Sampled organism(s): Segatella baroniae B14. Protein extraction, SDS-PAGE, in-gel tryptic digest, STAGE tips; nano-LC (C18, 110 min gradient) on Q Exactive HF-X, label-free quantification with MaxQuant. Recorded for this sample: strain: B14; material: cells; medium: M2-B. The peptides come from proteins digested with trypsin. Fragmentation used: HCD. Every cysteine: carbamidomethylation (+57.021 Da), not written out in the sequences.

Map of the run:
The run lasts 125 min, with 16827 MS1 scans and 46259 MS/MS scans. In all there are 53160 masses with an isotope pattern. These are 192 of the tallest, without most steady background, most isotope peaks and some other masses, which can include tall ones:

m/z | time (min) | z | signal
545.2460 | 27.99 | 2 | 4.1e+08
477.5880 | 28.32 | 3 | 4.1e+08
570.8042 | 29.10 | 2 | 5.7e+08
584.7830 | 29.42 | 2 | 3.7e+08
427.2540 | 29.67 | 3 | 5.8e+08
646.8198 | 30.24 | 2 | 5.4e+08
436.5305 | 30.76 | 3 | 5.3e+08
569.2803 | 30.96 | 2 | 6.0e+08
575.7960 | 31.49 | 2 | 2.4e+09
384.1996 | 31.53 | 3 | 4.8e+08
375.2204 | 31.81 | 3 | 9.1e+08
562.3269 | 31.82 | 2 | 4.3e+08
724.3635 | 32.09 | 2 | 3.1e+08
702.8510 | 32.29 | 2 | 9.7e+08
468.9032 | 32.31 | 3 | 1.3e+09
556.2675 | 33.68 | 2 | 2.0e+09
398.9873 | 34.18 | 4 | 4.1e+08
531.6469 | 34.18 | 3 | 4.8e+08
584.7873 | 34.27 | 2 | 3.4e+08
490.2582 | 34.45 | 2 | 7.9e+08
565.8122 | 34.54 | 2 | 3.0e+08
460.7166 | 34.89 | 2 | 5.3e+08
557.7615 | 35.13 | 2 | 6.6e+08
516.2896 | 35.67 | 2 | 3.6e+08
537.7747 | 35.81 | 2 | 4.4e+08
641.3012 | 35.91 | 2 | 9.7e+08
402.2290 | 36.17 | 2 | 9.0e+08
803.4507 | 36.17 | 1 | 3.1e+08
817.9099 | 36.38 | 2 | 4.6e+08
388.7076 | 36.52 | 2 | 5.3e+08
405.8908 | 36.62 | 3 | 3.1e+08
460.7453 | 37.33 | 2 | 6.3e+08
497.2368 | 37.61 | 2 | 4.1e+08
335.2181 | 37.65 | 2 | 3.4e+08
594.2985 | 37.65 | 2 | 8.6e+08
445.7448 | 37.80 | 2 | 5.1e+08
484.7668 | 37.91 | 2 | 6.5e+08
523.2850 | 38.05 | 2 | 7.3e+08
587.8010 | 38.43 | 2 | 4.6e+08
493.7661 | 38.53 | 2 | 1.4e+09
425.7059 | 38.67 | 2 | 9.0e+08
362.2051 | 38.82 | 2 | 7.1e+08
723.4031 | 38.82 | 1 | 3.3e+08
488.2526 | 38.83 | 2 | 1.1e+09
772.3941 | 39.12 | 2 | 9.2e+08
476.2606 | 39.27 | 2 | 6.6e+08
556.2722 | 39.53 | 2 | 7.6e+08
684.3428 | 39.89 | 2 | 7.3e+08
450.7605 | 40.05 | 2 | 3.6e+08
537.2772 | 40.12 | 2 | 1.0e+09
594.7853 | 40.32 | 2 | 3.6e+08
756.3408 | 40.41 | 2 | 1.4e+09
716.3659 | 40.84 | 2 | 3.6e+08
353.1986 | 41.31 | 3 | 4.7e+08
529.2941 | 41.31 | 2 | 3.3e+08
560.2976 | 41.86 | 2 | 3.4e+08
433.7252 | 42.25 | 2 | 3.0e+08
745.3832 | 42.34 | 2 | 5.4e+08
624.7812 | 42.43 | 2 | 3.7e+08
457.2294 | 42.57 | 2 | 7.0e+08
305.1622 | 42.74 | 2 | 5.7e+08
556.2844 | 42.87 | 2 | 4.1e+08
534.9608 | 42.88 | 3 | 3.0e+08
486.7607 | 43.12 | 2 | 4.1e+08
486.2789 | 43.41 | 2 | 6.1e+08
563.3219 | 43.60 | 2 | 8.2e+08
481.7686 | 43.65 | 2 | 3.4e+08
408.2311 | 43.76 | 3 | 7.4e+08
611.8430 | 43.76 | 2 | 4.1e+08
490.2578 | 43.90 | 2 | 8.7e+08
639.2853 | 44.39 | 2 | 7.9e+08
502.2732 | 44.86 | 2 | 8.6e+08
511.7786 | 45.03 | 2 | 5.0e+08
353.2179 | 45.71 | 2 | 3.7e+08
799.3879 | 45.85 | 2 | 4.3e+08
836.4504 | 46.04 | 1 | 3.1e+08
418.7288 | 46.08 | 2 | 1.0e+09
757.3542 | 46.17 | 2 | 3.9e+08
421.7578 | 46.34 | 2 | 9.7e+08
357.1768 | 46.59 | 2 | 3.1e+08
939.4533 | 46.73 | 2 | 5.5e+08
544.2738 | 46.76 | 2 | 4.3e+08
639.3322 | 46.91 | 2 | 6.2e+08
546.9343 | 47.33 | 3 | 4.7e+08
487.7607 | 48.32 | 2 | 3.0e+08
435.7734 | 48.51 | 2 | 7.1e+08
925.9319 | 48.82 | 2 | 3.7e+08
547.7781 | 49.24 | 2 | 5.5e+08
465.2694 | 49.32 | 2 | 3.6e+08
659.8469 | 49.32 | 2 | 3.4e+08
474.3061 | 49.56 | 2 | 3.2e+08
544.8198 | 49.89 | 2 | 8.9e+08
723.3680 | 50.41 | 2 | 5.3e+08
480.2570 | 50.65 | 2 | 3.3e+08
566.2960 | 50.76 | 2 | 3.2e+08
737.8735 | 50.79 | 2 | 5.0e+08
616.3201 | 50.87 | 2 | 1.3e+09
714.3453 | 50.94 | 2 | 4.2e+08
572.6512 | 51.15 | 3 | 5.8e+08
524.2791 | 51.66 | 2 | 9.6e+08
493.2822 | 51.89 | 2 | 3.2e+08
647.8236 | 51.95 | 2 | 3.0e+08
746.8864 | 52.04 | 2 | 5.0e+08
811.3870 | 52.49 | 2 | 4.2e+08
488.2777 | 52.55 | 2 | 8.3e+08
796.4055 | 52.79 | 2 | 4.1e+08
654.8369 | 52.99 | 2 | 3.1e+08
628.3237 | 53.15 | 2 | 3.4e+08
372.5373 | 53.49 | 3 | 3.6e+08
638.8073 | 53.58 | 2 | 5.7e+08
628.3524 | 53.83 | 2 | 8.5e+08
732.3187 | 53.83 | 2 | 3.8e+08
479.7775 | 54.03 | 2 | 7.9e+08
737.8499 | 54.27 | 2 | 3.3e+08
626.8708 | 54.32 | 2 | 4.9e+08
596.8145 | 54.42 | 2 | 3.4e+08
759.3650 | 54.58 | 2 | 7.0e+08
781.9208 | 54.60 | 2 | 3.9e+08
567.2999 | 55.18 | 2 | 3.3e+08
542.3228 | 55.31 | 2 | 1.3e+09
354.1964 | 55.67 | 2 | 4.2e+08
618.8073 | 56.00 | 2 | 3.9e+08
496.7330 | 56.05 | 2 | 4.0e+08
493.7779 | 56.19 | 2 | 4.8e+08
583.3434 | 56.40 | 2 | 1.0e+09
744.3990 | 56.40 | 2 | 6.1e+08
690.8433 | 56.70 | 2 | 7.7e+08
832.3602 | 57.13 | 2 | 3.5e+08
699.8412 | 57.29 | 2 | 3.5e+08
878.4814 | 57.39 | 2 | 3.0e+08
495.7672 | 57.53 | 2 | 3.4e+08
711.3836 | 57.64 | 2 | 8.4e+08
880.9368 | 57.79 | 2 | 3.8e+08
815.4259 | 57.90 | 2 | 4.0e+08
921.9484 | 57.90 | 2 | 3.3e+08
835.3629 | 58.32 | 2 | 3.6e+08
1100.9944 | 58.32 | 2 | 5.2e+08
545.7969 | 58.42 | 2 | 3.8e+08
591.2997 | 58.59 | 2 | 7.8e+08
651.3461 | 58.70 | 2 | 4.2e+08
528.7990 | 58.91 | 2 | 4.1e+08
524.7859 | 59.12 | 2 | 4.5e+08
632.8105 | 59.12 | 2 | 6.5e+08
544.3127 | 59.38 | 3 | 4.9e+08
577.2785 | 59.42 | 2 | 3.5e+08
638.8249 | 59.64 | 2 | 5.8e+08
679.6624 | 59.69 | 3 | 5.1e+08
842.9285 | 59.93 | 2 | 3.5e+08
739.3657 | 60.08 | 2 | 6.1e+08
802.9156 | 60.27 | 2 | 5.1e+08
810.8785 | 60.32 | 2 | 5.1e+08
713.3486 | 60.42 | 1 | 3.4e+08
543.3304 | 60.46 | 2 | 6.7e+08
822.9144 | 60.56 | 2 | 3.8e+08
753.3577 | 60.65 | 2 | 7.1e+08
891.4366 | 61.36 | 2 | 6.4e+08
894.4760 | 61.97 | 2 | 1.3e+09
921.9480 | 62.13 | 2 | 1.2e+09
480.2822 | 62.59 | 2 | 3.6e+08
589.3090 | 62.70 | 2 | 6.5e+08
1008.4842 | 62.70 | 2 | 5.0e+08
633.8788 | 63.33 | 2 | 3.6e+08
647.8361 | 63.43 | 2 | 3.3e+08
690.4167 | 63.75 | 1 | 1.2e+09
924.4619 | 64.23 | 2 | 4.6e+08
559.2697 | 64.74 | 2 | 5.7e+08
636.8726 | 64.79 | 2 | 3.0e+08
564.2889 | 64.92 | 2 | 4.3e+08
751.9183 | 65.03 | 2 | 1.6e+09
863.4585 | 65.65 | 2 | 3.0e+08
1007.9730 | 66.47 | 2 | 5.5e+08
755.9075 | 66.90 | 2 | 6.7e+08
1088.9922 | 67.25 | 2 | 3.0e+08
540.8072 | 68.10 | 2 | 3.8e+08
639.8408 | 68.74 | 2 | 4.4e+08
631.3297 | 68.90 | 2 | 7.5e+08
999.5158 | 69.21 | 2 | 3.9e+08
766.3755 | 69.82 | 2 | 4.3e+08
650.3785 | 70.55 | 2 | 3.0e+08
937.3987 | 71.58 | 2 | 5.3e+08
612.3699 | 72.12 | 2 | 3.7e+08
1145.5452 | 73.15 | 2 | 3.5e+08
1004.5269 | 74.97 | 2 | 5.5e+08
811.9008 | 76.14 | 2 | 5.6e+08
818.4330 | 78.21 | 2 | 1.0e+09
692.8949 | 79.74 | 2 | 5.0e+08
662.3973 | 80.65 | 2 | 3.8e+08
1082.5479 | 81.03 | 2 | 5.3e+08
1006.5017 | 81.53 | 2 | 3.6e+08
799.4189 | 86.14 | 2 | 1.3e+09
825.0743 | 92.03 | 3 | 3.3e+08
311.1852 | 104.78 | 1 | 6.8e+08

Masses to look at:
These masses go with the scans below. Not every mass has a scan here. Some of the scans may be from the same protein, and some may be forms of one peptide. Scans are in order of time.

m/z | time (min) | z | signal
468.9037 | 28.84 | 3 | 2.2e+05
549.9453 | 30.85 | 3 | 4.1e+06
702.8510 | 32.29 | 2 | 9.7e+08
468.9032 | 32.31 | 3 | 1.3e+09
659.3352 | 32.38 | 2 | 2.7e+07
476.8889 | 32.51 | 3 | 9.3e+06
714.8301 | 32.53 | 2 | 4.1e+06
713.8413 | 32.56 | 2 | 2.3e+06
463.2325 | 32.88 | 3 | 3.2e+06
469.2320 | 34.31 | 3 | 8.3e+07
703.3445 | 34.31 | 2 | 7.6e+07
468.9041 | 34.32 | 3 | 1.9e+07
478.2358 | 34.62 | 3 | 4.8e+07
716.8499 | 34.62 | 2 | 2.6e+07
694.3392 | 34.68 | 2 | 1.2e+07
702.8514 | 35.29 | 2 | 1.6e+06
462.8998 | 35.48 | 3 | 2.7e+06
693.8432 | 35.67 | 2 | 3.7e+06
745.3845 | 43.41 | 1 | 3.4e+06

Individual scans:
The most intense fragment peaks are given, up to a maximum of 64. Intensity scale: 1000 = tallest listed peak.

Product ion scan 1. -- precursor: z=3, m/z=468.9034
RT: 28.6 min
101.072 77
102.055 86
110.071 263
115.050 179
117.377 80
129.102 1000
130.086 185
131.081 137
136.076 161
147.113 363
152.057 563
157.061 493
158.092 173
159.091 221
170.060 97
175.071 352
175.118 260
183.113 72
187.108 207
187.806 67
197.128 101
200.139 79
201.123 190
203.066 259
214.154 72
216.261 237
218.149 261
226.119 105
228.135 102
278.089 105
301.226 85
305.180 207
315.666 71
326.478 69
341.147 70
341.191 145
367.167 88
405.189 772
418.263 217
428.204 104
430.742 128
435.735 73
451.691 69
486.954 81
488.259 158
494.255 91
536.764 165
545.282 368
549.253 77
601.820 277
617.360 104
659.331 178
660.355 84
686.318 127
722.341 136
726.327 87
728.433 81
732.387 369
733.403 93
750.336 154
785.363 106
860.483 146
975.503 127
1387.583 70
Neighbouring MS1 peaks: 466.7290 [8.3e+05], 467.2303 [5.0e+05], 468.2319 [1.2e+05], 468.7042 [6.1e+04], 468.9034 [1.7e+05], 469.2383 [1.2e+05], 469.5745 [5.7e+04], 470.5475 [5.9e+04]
Top hit: SDLNDKDAQLSAK (0.99)
Protein: Putative immunoreactive 43 kDa antigen PG32 (PBR_2501, D8DZE1, Segatella baroniae)
Fragment assignments: 129.10 y1-H2O, 732.39 y7, 545.28 y10^2, 147.11 y1, 175.07 a2, 601.82 y11^2, 218.15 y2, 203.07 b2, 418.26 y4, 305.18 y3, 201.12 y2-NH3, 130.09 y1-NH3, 659.33 y12^2, 536.76 y10-NH3^2, 488.26 y9^2, 860.48 y8, 430.74 y8^2, 975.50 y9, 617.36 y6, 200.14 y2-H2O, 101.07 immonium Q

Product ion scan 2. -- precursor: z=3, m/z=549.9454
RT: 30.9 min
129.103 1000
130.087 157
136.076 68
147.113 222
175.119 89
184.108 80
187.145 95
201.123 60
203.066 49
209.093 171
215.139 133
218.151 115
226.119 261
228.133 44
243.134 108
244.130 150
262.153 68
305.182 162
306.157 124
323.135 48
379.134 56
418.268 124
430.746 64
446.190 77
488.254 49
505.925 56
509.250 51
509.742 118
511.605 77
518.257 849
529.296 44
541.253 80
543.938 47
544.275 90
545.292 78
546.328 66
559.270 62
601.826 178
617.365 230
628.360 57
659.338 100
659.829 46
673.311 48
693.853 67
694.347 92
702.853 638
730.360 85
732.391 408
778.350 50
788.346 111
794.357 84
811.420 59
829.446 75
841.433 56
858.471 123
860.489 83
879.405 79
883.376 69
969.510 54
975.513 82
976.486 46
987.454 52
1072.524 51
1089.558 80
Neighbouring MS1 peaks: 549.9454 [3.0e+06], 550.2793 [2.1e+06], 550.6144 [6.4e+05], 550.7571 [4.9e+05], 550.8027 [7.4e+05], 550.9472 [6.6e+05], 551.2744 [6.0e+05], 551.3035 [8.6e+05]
Against scan 1, the neutral mass is about 243.13 Da heavier. Shared peaks include scan 1's b2 and y1. Shifted by that mass: scan 1's y6 to 860.49 (y8 here), y7 to 975.51 (y9 here).
Top hit: SDLNDKDAQLSAKDK (0.90)
Protein: Putative immunoreactive 43 kDa antigen PG32 (PBR_2501, D8DZE1, Segatella baroniae)
Fragment assignments: 129.10 y1-H2O, 147.11 y1, 130.09 y1-NH3, 244.13 y2-H2O, 788.35 b7, 544.28 prec-NH3^3, 860.49 y8, 975.51 y9, 693.85 b13^2, 430.75 y8^2, 987.45 b9, 488.25 y9^2, 203.07 b2, 673.31 b6, 543.94 prec-H2O^3

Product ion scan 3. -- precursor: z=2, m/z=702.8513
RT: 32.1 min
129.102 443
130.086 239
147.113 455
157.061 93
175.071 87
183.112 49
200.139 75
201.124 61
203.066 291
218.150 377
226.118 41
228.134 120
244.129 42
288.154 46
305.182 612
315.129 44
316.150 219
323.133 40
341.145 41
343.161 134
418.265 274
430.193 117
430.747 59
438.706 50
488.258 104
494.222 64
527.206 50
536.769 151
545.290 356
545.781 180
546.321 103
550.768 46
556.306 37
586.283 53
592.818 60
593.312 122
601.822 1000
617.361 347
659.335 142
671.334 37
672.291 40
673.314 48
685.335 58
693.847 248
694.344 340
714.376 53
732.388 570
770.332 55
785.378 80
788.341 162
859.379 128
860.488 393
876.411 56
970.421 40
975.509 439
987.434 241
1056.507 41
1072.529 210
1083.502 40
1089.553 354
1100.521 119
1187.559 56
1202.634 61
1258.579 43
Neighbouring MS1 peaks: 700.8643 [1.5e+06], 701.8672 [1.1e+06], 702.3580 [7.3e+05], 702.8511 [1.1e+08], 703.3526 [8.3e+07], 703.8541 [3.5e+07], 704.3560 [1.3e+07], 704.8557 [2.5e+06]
The same neutral mass as scan 1, at another charge, but 4 min later. Recurring here: that scan's y6, y7, y8, y8^2, y9, y9^2, y11^2 and y12^2.
Top hit: SDLNDKDAQLSAK (0.99)
Protein: Putative immunoreactive 43 kDa antigen PG32 (PBR_2501, D8DZE1, Segatella baroniae)
Fragment assignments: 601.82 y11^2, 305.18 y3, 732.39 y7, 147.11 y1, 129.10 y1-H2O, 975.51 y9, 860.49 y8, 218.15 y2, 1089.55 y10, 617.36 y6, 694.34 prec-NH3^2, 203.07 b2, 418.27 y4, 693.85 prec-H2O^2, 987.43 b9, 130.09 y1-NH3, 316.15 b3, 1072.53 y10-NH3, 788.34 b7, 536.77 y10-NH3^2, 659.34 y12^2, 343.16 internal DLN, 859.38 b8, 593.31 y11-NH3^2, 228.13 internal LN, 1100.52 b10, 430.19 b4, 488.26 y9^2, 546.32 y5, 175.07 a2, 200.14 y2-H2O, 494.22 b9^2, 201.12 y2-NH3, 1202.63 y11, 592.82 y11-H2O^2, 430.75 y8^2, 1187.56 b11, 770.33 b7-H2O, 714.38 y7-H2O, 527.21 b5-H2O, 673.31 b6, 288.15 a3, 550.77 b10^2, 315.13 internal DAQ, 244.13 internal DK, 1083.50 b10-NH3

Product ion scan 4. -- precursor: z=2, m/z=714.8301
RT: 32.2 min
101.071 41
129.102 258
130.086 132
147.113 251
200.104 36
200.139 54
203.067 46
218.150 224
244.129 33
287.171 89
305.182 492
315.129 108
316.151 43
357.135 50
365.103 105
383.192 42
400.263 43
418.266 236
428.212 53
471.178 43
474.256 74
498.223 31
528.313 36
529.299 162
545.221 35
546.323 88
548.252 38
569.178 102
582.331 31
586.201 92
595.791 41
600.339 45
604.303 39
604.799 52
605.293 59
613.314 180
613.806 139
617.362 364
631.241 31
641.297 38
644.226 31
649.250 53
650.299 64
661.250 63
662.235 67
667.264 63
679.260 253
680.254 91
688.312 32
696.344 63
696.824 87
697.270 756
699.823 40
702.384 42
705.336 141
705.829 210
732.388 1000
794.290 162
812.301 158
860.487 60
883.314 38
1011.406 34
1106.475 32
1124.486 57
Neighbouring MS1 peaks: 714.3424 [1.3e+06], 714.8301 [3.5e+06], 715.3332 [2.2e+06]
Against scan 1, this peptide measures about 23.96 Da heavier. Recurring here: scan 1's b2, y1, y2, y3, y4, y6, y7 and y8. Shifted by that mass, divided by the ion's charge: scan 1's y11^2 to 613.81.
Top hit: SDLNDKDAQLSAK with an aluminium ion in place of three protons (+23.958 Da); the site is not settled (0.90)
Protein: Putative immunoreactive 43 kDa antigen PG32 (PBR_2501, D8DZE1, Segatella baroniae)
Fragment assignments: 732.39 y7, 697.27 b6, 305.18 y3, 617.36 y6, 129.10 y1-H2O, 679.26 b6-H2O, 147.11 y1, 418.27 y4, 218.15 y2, 705.83 prec-H2O^2, 529.30 y5-NH3, 794.29 b7-H2O, 812.30 b7, 613.81 y11^2, 130.09 y1-NH3, 315.13 internal DAQ, 569.18 b5, 680.25 b6-NH3, 287.17 y3-H2O, 546.32 y5, 860.49 y8, 605.29 y11-NH3^2, 1124.49 b10, 200.14 y2-H2O, 428.21 internal DAQL, 604.80 y11-H2O^2, 203.07 b2, 600.34 y6-NH3, 316.15 b3, 101.07 immonium Q, 548.25 y10-H2O^2, 528.31 y5-H2O, 200.10 internal AQ, 1011.41 b9, 244.13 internal KD, 1106.48 b10-H2O

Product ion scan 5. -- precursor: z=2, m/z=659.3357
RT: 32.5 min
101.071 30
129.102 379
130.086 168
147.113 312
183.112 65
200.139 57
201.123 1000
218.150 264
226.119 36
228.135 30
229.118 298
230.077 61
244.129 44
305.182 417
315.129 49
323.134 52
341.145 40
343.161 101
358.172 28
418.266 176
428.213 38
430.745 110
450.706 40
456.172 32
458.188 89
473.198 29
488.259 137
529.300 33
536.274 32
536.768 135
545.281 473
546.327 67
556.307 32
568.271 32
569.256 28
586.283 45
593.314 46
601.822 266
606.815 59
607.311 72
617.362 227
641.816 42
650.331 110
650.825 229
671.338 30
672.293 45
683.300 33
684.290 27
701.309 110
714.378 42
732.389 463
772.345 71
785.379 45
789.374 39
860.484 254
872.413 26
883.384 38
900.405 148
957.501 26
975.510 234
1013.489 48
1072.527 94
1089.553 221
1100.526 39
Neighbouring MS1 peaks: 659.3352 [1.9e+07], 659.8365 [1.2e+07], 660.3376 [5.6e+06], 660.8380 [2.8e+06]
Compared with scan 3, this peptide measures about 87.03 Da lighter. Shared peaks include scan 3's y6, y7, y8, y8^2, y9, y9^2, y10 and y11^2. Shifted by that mass: scan 3's b3 to 229.12 (b2 here), b4 to 343.16 (b3 here), b6 to 586.28 (b5 here), b7 to 701.31 (b6 here), b8 to 772.35 (b7 here).
Top hit: DLNDKDAQLSAK (0.99)
Protein: Putative immunoreactive 43 kDa antigen PG32 (PBR_2501, D8DZE1, Segatella baroniae)
Fragment assignments: 201.12 a2, 545.28 y10^2, 732.39 y7, 305.18 y3, 129.10 y1-H2O, 147.11 y1, 229.12 b2, 601.82 y11^2, 218.15 y2, 860.48 y8, 975.51 y9, 650.83 prec-NH3^2, 617.36 y6, 1089.55 y10, 418.27 y4, 130.09 y1-NH3, 900.41 b8, 488.26 y9^2, 536.77 y10-NH3^2, 650.33 prec-H2O^2, 701.31 b6, 430.75 y8^2, 343.16 b3, 1072.53 y10-NH3, 458.19 b4, 772.35 b7, 546.33 y5, 230.08 internal ND, 200.14 y2-H2O, 315.13 internal DAQ, 1013.49 b9, 593.31 y11-NH3^2, 586.28 b5, 244.13 internal DK, 714.38 y7-H2O, 450.71 b8^2, 1100.53 b10, 883.38 b8-NH3, 428.21 internal DAQL, 529.30 y5-NH3, 683.30 b6-H2O, 536.27 y10-H2O^2, 568.27 b5-H2O, 228.14 internal LN, 101.07 immonium Q, 473.20 internal NDKD, 569.26 b5-NH3, 358.17 internal NDK, 684.29 b6-NH3, 957.50 y9-H2O, 872.41 a8

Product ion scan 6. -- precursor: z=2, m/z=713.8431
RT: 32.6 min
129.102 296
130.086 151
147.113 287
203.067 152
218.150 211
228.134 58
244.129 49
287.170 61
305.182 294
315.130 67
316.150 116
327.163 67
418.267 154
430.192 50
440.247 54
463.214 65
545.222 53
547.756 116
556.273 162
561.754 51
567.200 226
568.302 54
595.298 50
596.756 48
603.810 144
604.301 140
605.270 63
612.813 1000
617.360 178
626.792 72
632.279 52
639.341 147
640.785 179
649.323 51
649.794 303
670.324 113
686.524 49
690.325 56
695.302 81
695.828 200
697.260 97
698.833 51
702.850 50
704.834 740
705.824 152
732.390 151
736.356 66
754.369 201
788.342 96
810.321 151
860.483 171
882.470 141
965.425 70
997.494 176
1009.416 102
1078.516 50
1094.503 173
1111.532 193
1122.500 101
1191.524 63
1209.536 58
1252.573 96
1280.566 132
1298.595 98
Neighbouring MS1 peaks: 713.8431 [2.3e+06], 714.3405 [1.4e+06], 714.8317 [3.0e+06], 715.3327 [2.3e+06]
Relative to scan 1, this peptide measures about 21.98 Da heavier. Recurring here: scan 1's b2, y1, y2, y3, y4, y6, y7 and y8. Shifted by that mass, divided by the ion's charge: that scan's y9 to 997.49, y10^2 to 556.27, y11^2 to 612.81, y12^2 to 670.32.
Top hit: SDLNDKDAQLSAK + a sodium ion in place of a proton (+21.982 Da) (site open) (0.90)
Protein: Putative immunoreactive 43 kDa antigen PG32 (PBR_2501, D8DZE1, Segatella baroniae)
Fragment assignments: 612.81 y11^2, 704.83 prec-H2O^2, 129.10 y1-H2O, 305.18 y3, 147.11 y1, 567.20 b5, 218.15 y2, 1111.53 y10, 640.79 b12^2, 617.36 y6, 997.49 y9, 1094.50 y10-NH3, 860.48 y8, 556.27 y10^2, 418.27 y4, 203.07 b2, 732.39 y7, 130.09 y1-NH3, 810.32 b7, 603.81 y11-H2O^2, 604.30 y11-NH3^2, 1280.57 b12, 547.76 y10-NH3^2, 316.15 b3, 670.32 y12^2, 1009.42 b9, 1122.50 b10, 1252.57 a12, 695.30 b6, 315.13 internal DAQ, 605.27 b11^2, 1191.52 b11-H2O, 287.17 y3-H2O, 228.13 internal LN, 1209.54 b11, 632.28 b12-NH3^2, 561.75 b10^2, 430.19 b4, 244.13 internal KD, 596.76 b11-NH3^2

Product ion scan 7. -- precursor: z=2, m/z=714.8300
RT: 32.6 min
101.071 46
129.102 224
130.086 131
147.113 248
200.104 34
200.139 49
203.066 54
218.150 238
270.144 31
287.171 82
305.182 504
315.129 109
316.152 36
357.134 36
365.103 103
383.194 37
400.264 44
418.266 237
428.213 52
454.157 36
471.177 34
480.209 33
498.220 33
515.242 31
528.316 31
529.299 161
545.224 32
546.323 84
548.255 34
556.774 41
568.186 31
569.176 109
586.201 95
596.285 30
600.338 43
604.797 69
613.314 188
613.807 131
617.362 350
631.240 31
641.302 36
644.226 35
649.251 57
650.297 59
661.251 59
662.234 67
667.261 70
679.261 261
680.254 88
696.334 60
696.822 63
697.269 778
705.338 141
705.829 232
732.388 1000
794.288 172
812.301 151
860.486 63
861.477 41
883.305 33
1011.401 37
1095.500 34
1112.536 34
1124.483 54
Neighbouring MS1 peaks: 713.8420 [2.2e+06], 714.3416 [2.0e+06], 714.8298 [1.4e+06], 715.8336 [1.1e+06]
Same precursor as scan 4 and at about the same time. Recurring here: scan 4's y2, y3, y4, y5, y6, y7, y8 and y11^2.
Top hit: SDLNDKDAQLSAK, carrying an aluminium ion in place of three protons (+23.958 Da) at an undetermined site (0.90)
Protein: Putative immunoreactive 43 kDa antigen PG32 (PBR_2501, D8DZE1, Segatella baroniae)
Fragment assignments: 732.39 y7, 697.27 b6, 305.18 y3, 617.36 y6, 679.26 b6-H2O, 147.11 y1, 218.15 y2, 418.27 y4, 705.83 prec-H2O^2, 129.10 y1-H2O, 794.29 b7-H2O, 529.30 y5-NH3, 812.30 b7, 613.81 y11^2, 130.09 y1-NH3, 315.13 internal DAQ, 569.18 b5, 680.25 b6-NH3, 546.32 y5, 287.17 y3-H2O, 604.80 y11-H2O^2, 860.49 y8, 203.07 b2, 1124.48 b10, 428.21 internal DAQL, 200.14 y2-H2O, 101.07 immonium Q, 600.34 y6-NH3, 1011.40 b9, 316.15 b3, 200.10 internal AQ, 1095.50 y10-H2O, 548.26 y10-H2O^2, 528.32 y5-H2O

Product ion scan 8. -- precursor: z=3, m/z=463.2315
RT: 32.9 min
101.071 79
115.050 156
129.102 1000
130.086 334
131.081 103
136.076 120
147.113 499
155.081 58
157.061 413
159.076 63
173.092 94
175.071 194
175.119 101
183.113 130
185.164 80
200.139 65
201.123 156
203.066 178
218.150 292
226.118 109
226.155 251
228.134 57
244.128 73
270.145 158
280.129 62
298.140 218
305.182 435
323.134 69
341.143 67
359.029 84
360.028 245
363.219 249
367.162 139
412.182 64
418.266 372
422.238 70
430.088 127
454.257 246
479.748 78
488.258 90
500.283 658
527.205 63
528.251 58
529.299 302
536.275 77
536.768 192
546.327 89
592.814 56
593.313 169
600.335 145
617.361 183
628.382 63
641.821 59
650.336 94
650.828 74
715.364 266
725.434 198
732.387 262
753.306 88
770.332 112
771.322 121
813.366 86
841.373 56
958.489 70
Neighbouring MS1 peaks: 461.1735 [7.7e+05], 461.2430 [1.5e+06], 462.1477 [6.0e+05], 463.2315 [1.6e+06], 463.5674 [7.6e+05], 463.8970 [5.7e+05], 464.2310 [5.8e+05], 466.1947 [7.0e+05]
Top hit: no reliable match

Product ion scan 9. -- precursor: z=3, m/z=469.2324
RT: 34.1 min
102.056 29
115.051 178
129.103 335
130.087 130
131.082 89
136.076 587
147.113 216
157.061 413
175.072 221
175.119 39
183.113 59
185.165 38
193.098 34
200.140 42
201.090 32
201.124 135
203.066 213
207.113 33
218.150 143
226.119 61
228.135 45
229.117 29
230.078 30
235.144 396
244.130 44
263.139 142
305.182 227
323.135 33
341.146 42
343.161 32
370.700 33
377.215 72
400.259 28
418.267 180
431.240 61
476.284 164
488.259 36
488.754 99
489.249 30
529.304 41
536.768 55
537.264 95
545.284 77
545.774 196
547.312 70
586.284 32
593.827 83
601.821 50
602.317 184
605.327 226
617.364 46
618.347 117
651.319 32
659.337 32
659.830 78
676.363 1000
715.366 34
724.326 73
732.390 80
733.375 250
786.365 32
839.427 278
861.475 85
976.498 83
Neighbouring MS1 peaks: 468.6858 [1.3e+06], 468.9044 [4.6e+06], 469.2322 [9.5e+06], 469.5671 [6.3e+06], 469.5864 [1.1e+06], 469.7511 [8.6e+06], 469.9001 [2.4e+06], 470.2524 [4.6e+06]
Against scan 1, this peptide measures about 0.99 Da heavier. Shared peaks include that scan's b2, y1, y2, y3 and y4. Moved by the same mass, divided by the ion's charge: scan 1's y6 to 618.35, y7 to 733.38, y8 to 861.48, y8^2 to 431.24, y9 to 976.50.
Top hit: SDLNDKDAQ(+0.98)LSAK (0.99)
Protein: Putative immunoreactive 43 kDa antigen PG32 (PBR_2501, D8DZE1, Segatella baroniae)
Fragment assignments: 129.10 y1-H2O, 733.38 y7, 305.18 y3, 175.07 a2, 147.11 y1, 203.07 b2, 545.77 y10^2, 602.32 y11^2, 418.27 y4, 218.15 y2, 201.12 y2-NH3, 130.09 y1-NH3, 618.35 y6, 488.75 y9^2, 537.26 y10-NH3^2, 861.48 y8, 976.50 y9, 659.83 y12^2, 547.31 y5, 431.24 y8^2, 536.77 y10-H2O^2, 200.14 y2-H2O, 529.30 y5-H2O, 715.37 y7-H2O, 343.16 internal DLN, 651.32 y12-NH3^2, 400.26 y4-H2O

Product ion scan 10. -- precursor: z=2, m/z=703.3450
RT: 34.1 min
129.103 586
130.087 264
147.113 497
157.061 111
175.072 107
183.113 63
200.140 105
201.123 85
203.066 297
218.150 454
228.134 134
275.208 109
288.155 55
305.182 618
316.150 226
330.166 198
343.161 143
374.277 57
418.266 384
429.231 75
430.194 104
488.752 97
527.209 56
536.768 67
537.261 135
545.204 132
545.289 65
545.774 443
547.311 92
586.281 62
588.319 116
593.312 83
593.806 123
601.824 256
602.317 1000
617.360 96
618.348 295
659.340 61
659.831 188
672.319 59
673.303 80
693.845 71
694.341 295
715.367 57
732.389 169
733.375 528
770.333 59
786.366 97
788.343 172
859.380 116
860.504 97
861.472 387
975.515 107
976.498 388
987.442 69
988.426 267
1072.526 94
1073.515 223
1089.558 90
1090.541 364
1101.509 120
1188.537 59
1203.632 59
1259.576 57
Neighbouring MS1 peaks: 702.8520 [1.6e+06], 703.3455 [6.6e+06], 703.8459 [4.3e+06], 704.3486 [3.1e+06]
The same neutral mass as scan 9, in a different charge state and at about the same time. Shared peaks include scan 9's y6, y7, y8, y9, y9^2, y10^2, y11^2 and y12^2.
Top hit: SDLNDKDAQ(+0.98)LSAK (0.99)
Protein: Putative immunoreactive 43 kDa antigen PG32 (PBR_2501, D8DZE1, Segatella baroniae)
Fragment assignments: 602.32 y11^2, 305.18 y3, 129.10 y1-H2O, 733.38 y7, 147.11 y1, 218.15 y2, 545.77 y10^2, 976.50 y9, 861.47 y8, 418.27 y4, 1090.54 y10, 203.07 b2, 694.34 prec-H2O^2, 618.35 y6, 988.43 b9, 130.09 y1-NH3, 316.15 b3, 1073.52 y10-NH3, 330.17 internal Q(+0.98)LS, 659.83 y12^2, 788.34 b7, 343.16 internal DLN, 537.26 y10-NH3^2, 228.13 internal LN, 593.81 y11-NH3^2, 1101.51 b10, 859.38 b8, 175.07 a2, 200.14 y2-H2O, 430.19 b4, 488.75 y9^2, 1072.53 y10-H2O, 547.31 y5, 201.12 y2-NH3, 593.31 y11-H2O^2, 536.77 y10-H2O^2, 1188.54 b11, 1203.63 y11, 770.33 b7-H2O, 715.37 y7-H2O, 1259.58 b12, 527.21 b5-H2O, 288.16 a3

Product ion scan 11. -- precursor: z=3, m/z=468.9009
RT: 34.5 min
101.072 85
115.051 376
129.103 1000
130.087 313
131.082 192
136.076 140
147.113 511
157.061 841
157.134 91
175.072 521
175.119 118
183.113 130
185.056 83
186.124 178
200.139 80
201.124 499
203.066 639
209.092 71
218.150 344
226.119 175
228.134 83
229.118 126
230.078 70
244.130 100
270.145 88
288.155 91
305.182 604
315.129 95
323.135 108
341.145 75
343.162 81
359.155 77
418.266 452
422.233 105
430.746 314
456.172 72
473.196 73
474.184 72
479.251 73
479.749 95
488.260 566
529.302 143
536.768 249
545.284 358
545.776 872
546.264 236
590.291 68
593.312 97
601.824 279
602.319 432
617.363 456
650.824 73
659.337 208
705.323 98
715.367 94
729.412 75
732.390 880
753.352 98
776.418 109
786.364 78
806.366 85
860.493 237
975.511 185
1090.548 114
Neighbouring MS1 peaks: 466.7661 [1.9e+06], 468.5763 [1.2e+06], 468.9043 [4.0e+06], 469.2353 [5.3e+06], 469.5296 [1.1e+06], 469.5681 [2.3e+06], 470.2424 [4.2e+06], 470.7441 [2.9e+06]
Same neutral mass as scan 3, in a different charge state, but 2 min later. Shared peaks include that scan's y6, y7, y8, y8^2, y9, y9^2, y11^2 and y12^2.
Top hit: SDLNDKDAQLSAK (0.99)
Protein: Putative immunoreactive 43 kDa antigen PG32 (PBR_2501, D8DZE1, Segatella baroniae)
Fragment assignments: 129.10 y1-H2O, 732.39 y7, 203.07 b2, 305.18 y3, 488.26 y9^2, 175.07 a2, 147.11 y1, 201.12 y2-NH3, 617.36 y6, 418.27 y4, 545.28 y10^2, 218.15 y2, 430.75 y8^2, 130.09 y1-NH3, 601.82 y11^2, 536.77 y10-NH3^2, 860.49 y8, 659.34 y12^2, 975.51 y9, 529.30 y5-NH3, 229.12 internal DL, 422.23 y8-NH3^2, 244.13 internal DK, 593.31 y11-NH3^2, 315.13 internal DAQ, 479.75 y9-NH3^2, 715.37 y7-NH3, 288.16 a3, 101.07 immonium Q, 228.13 internal LN, 185.06 b2-H2O, 343.16 internal DLN, 200.14 y2-H2O, 359.16 internal DKD, 473.20 internal NDKD, 650.82 y12-NH3^2, 479.25 y9-H2O^2, 230.08 internal ND

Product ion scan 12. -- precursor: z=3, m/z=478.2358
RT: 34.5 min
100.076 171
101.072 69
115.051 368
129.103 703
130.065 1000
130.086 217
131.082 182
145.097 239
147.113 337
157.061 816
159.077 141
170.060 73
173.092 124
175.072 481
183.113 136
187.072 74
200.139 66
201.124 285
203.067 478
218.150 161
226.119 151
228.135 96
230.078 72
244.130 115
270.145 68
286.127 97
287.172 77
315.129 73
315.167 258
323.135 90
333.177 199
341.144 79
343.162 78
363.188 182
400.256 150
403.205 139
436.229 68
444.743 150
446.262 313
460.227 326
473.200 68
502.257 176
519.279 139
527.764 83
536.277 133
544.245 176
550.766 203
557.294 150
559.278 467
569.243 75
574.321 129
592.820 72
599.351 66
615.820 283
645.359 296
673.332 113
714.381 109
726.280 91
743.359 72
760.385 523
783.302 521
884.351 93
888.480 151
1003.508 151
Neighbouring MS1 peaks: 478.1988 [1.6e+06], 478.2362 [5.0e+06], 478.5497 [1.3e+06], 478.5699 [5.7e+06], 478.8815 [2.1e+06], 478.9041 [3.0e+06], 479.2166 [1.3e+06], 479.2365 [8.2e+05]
Relative to scan 1, the neutral mass is about 28.00 Da heavier. Recurring here: scan 1's b2, y1 and y2. Shifted by that mass: scan 1's y3 to 333.18, y4 to 446.26, y6 to 645.36, y7 to 760.39, y8 to 888.48.
Top hit: SDLNDKDAQLS(+27.99)AK (0.90)
Protein: Putative immunoreactive 43 kDa antigen PG32 (PBR_2501, D8DZE1, Segatella baroniae)
Fragment assignments: 129.10 y1-H2O, 760.39 y7, 175.07 a2, 203.07 b2, 559.28 y10^2, 147.11 y1, 446.26 y4, 645.36 y6, 201.12 y2-NH3, 615.82 y11^2, 315.17 y3-H2O, 130.09 y1-NH3, 550.77 b10^2, 333.18 y3, 502.26 y9^2, 218.15 y2, 1003.51 y9, 888.48 y8, 557.29 y5-NH3, 444.74 y8^2, 159.08 internal DA-CO, 574.32 y5, 244.13 internal DK, 673.33 y12^2, 228.14 internal LN, 343.16 internal DLN, 187.07 internal DA, 315.13 internal DAQ, 743.36 y7-NH3, 230.08 internal ND, 101.07 immonium Q, 436.23 y8-NH3^2, 473.20 internal NDKD, 200.14 y2-H2O

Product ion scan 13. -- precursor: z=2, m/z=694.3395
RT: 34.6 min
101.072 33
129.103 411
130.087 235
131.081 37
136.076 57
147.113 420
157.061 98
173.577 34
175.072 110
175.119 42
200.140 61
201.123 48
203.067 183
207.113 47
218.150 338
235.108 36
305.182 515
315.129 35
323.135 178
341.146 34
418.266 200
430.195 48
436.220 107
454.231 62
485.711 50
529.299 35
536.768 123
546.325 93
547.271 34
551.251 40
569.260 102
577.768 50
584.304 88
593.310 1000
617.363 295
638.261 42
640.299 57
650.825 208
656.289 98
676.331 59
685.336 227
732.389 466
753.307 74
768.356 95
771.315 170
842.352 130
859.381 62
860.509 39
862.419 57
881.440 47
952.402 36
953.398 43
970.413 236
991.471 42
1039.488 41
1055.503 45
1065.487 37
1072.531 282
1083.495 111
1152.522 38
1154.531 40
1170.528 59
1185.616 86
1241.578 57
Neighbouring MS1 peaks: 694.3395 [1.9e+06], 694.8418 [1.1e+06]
Relative to scan 11, the neutral mass is about 17.02 Da lighter. Shared peaks include scan 11's b2, y1, y2, y3, y4, y6 and y7. Moved by the same mass, divided by the ion's charge: scan 11's y10^2 to 536.77, y11^2 to 593.31, y12^2 to 650.83.
Top hit: SDLN(-17.03)DKDAQLSAK (0.60)
Protein: Putative immunoreactive 43 kDa antigen PG32 (PBR_2501, D8DZE1, Segatella baroniae), if the peptide is right
Fragment assignments: 593.31 y11^2, 305.18 y3, 732.39 y7, 147.11 y1, 129.10 y1-H2O, 218.15 y2, 617.36 y6, 1072.53 y10, 970.41 b9, 130.09 y1-NH3, 685.34 prec-H2O^2, 650.83 y12^2, 418.27 y4, 203.07 b2, 771.32 b7, 842.35 b8, 536.77 y10^2, 1083.50 b10, 175.07 a2, 656.29 b6, 546.33 y5, 584.30 y11-H2O^2, 1185.62 y11, 753.31 b7-H2O, 454.23 internal LN(-17.03)DK, 200.14 y2-H2O, 1170.53 b11, 485.71 b9^2, 430.20 internal DKDA, 201.12 y2-NH3, 1055.50 y10-NH3, 953.40 b9-H2O iso1, 1152.52 b11-H2O, 1065.49 b10-H2O, 952.40 b9-H2O, 315.13 internal DAQ, 529.30 y5-NH3, 341.15 internal N(-17.03)DK, 101.07 immonium Q

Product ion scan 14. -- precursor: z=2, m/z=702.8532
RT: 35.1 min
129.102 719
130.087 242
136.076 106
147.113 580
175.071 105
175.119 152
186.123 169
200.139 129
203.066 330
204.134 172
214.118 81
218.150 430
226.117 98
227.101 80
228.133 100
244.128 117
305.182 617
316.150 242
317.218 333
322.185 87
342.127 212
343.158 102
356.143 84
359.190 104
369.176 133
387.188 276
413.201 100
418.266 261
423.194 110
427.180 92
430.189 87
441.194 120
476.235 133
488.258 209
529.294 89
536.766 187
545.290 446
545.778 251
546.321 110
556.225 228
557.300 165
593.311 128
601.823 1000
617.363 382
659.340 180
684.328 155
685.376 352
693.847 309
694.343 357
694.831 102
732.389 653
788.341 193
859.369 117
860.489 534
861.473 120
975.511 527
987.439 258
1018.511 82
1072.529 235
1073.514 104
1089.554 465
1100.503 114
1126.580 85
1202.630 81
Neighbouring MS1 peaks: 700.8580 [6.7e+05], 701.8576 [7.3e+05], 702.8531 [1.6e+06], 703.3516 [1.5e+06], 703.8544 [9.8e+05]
Same neutral mass as scan 1, at another charge, but 6 min later. Recurring here: scan 1's y4, y6, y7, y8, y9, y9^2, y11^2 and y12^2.
Top hit: SDLNDKDAQLSAK (0.99)
Protein: Putative immunoreactive 43 kDa antigen PG32 (PBR_2501, D8DZE1, Segatella baroniae)
Fragment assignments: 601.82 y11^2, 129.10 y1-H2O, 732.39 y7, 305.18 y3, 147.11 y1, 860.49 y8, 975.51 y9, 1089.55 y10, 218.15 y2, 617.36 y6, 694.34 prec-NH3^2, 203.07 b2, 693.85 prec-H2O^2, 418.27 y4, 987.44 b9, 130.09 y1-NH3, 316.15 b3, 1072.53 y10-NH3, 488.26 y9^2, 788.34 b7, 536.77 y10-NH3^2, 659.34 y12^2, 200.14 y2-H2O, 593.31 y11-NH3^2, 859.37 b8, 244.13 internal DK, 546.32 y5, 175.07 a2, 228.13 internal LN, 529.29 y5-NH3, 430.19 b4, 1202.63 y11

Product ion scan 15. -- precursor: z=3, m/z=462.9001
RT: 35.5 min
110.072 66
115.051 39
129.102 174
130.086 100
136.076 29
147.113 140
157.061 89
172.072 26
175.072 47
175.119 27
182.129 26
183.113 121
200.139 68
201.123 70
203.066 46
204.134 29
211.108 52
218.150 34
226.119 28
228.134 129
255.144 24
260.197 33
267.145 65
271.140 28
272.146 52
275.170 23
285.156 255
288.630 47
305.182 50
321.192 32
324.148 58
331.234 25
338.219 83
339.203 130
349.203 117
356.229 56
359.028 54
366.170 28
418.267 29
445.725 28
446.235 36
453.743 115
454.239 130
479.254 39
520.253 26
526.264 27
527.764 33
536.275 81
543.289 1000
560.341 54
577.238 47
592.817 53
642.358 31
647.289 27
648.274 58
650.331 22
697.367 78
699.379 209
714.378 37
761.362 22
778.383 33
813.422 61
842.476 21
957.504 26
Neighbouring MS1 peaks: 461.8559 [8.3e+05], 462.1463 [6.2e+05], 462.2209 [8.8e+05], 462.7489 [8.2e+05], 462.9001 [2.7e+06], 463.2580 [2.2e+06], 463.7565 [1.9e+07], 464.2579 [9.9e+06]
Compared with scan 11, the neutral mass is about 18.00 Da lighter. Recurring here: that scan's b2, y1, y2, y3 and y4. Shifted by that mass, divided by the ion's charge: scan 11's y7 to 714.38, y8 to 842.48, y9 to 957.50, y9^2 to 479.25, y10^2 to 536.28.
Top hit: SDLNDKD(-18.01)AQLSAK (0.80); else SDLND(-18.01)KDAQLSAK (0.10)
Protein: Putative immunoreactive 43 kDa antigen PG32 (PBR_2501, D8DZE1, Segatella baroniae)
Fragment assignments (best match): 129.10 y1-H2O, 147.11 y1, 130.09 y1-NH3, 536.28 y10^2, 201.12 y2-NH3, 200.14 y2-H2O, 592.82 y11^2, 305.18 y3, 175.07 a2, 203.07 b2, 479.25 y9^2, 714.38 y7, 218.15 y2, 527.76 y10-NH3^2, 418.27 y4, 957.50 y9, 650.33 y12^2, 842.48 y8

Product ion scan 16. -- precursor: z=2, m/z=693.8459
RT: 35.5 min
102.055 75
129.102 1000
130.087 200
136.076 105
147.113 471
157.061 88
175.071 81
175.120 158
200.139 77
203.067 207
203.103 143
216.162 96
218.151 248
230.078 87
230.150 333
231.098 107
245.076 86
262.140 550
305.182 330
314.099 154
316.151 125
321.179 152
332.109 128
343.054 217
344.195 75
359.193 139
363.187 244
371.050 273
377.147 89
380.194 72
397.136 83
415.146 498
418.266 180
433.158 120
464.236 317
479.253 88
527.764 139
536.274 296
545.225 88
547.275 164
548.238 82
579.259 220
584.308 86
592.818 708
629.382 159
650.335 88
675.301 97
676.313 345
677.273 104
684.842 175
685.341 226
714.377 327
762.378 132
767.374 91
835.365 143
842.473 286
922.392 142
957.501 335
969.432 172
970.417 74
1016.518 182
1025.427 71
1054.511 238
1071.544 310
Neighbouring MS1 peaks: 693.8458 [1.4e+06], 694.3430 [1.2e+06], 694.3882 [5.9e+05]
Against scan 11, this peptide measures about 18.00 Da lighter. The peaks in common include scan 11's b2, y1, y2, y3 and y4. Shifted by that mass, divided by the ion's charge: scan 11's y7 to 714.38, y8 to 842.47, y9 to 957.50, y9^2 to 479.25, y10^2 to 536.27.
Top hit: SDLNDKD(-18.01)AQLSAK (0.85)
Protein: Putative immunoreactive 43 kDa antigen PG32 (PBR_2501, D8DZE1, Segatella baroniae)
Fragment assignments: 129.10 y1-H2O, 592.82 y11^2, 147.11 y1, 957.50 y9, 305.18 y3, 714.38 y7, 1071.54 y10, 536.27 y10^2, 842.47 y8, 218.15 y2, 1054.51 y10-NH3, 685.34 prec-NH3^2, 203.07 b2, 130.09 y1-NH3, 418.27 y4, 684.84 prec-H2O^2, 969.43 b9, 527.76 y10-NH3^2, 316.15 b3, 650.34 y12^2, 479.25 y9^2, 545.23 b5, 230.08 internal ND, 584.31 y11-NH3^2, 175.07 a2, 200.14 y2-H2O

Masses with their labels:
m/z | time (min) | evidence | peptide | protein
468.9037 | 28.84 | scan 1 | SDLNDKDAQLSAK | Putative immunoreactive 43 kDa antigen PG32 (D8DZE1)
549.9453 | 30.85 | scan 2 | SDLNDKDAQLSAKDK | Putative immunoreactive 43 kDa antigen PG32 (D8DZE1)
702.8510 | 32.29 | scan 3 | SDLNDKDAQLSAK | Putative immunoreactive 43 kDa antigen PG32 (D8DZE1)
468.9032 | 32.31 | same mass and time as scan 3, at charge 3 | SDLNDKDAQLSAK | Putative immunoreactive 43 kDa antigen PG32 (D8DZE1)
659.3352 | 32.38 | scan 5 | DLNDKDAQLSAK | Putative immunoreactive 43 kDa antigen PG32 (D8DZE1)
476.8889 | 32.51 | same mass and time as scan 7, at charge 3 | SDLNDKDAQLSAK plus an aluminium ion in place of three protons (+23.958 Da), site not determined | Putative immunoreactive 43 kDa antigen PG32 (D8DZE1)
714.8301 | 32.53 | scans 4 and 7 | SDLNDKDAQLSAK, carrying an aluminium ion in place of three protons (+23.958 Da) at an undetermined site | Putative immunoreactive 43 kDa antigen PG32 (D8DZE1)
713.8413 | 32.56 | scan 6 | SDLNDKDAQLSAK and a sodium ion in place of a proton (+21.982 Da), position not fixed by the fragments | Putative immunoreactive 43 kDa antigen PG32 (D8DZE1)
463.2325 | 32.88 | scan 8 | unknown | -
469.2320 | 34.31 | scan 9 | SDLNDKDAQ(+0.98)LSAK | Putative immunoreactive 43 kDa antigen PG32 (D8DZE1)
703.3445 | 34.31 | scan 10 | SDLNDKDAQ(+0.98)LSAK | Putative immunoreactive 43 kDa antigen PG32 (D8DZE1)
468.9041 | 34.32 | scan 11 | SDLNDKDAQLSAK | Putative immunoreactive 43 kDa antigen PG32 (D8DZE1)
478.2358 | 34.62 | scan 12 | SDLNDKDAQLS(+27.99)AK | Putative immunoreactive 43 kDa antigen PG32 (D8DZE1)
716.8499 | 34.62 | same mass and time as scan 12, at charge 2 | SDLNDKDAQLS(+27.99)AK | Putative immunoreactive 43 kDa antigen PG32 (D8DZE1)
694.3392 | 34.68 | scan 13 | SDLN(-17.03)DKDAQLSAK (uncertain) | Putative immunoreactive 43 kDa antigen PG32 (D8DZE1), if the peptide is right
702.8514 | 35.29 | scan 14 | SDLNDKDAQLSAK | Putative immunoreactive 43 kDa antigen PG32 (D8DZE1)
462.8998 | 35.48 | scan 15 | SDLNDKD(-18.01)AQLSAK (site uncertain) | Putative immunoreactive 43 kDa antigen PG32 (D8DZE1)
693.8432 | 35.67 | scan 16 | SDLNDKD(-18.01)AQLSAK | Putative immunoreactive 43 kDa antigen PG32 (D8DZE1)
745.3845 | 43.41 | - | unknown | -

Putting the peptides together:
- Scans 1, 2, 3, 4, 5, 6, 7, 9, 10, 11, 12, 14, 15 and 16: 3 peptides of Putative immunoreactive 43 kDa antigen PG32 (PBR_2501, D8DZE1, Segatella baroniae). These scans cover residues 233-247 of its 378 residues. Scan 13 may belong here too.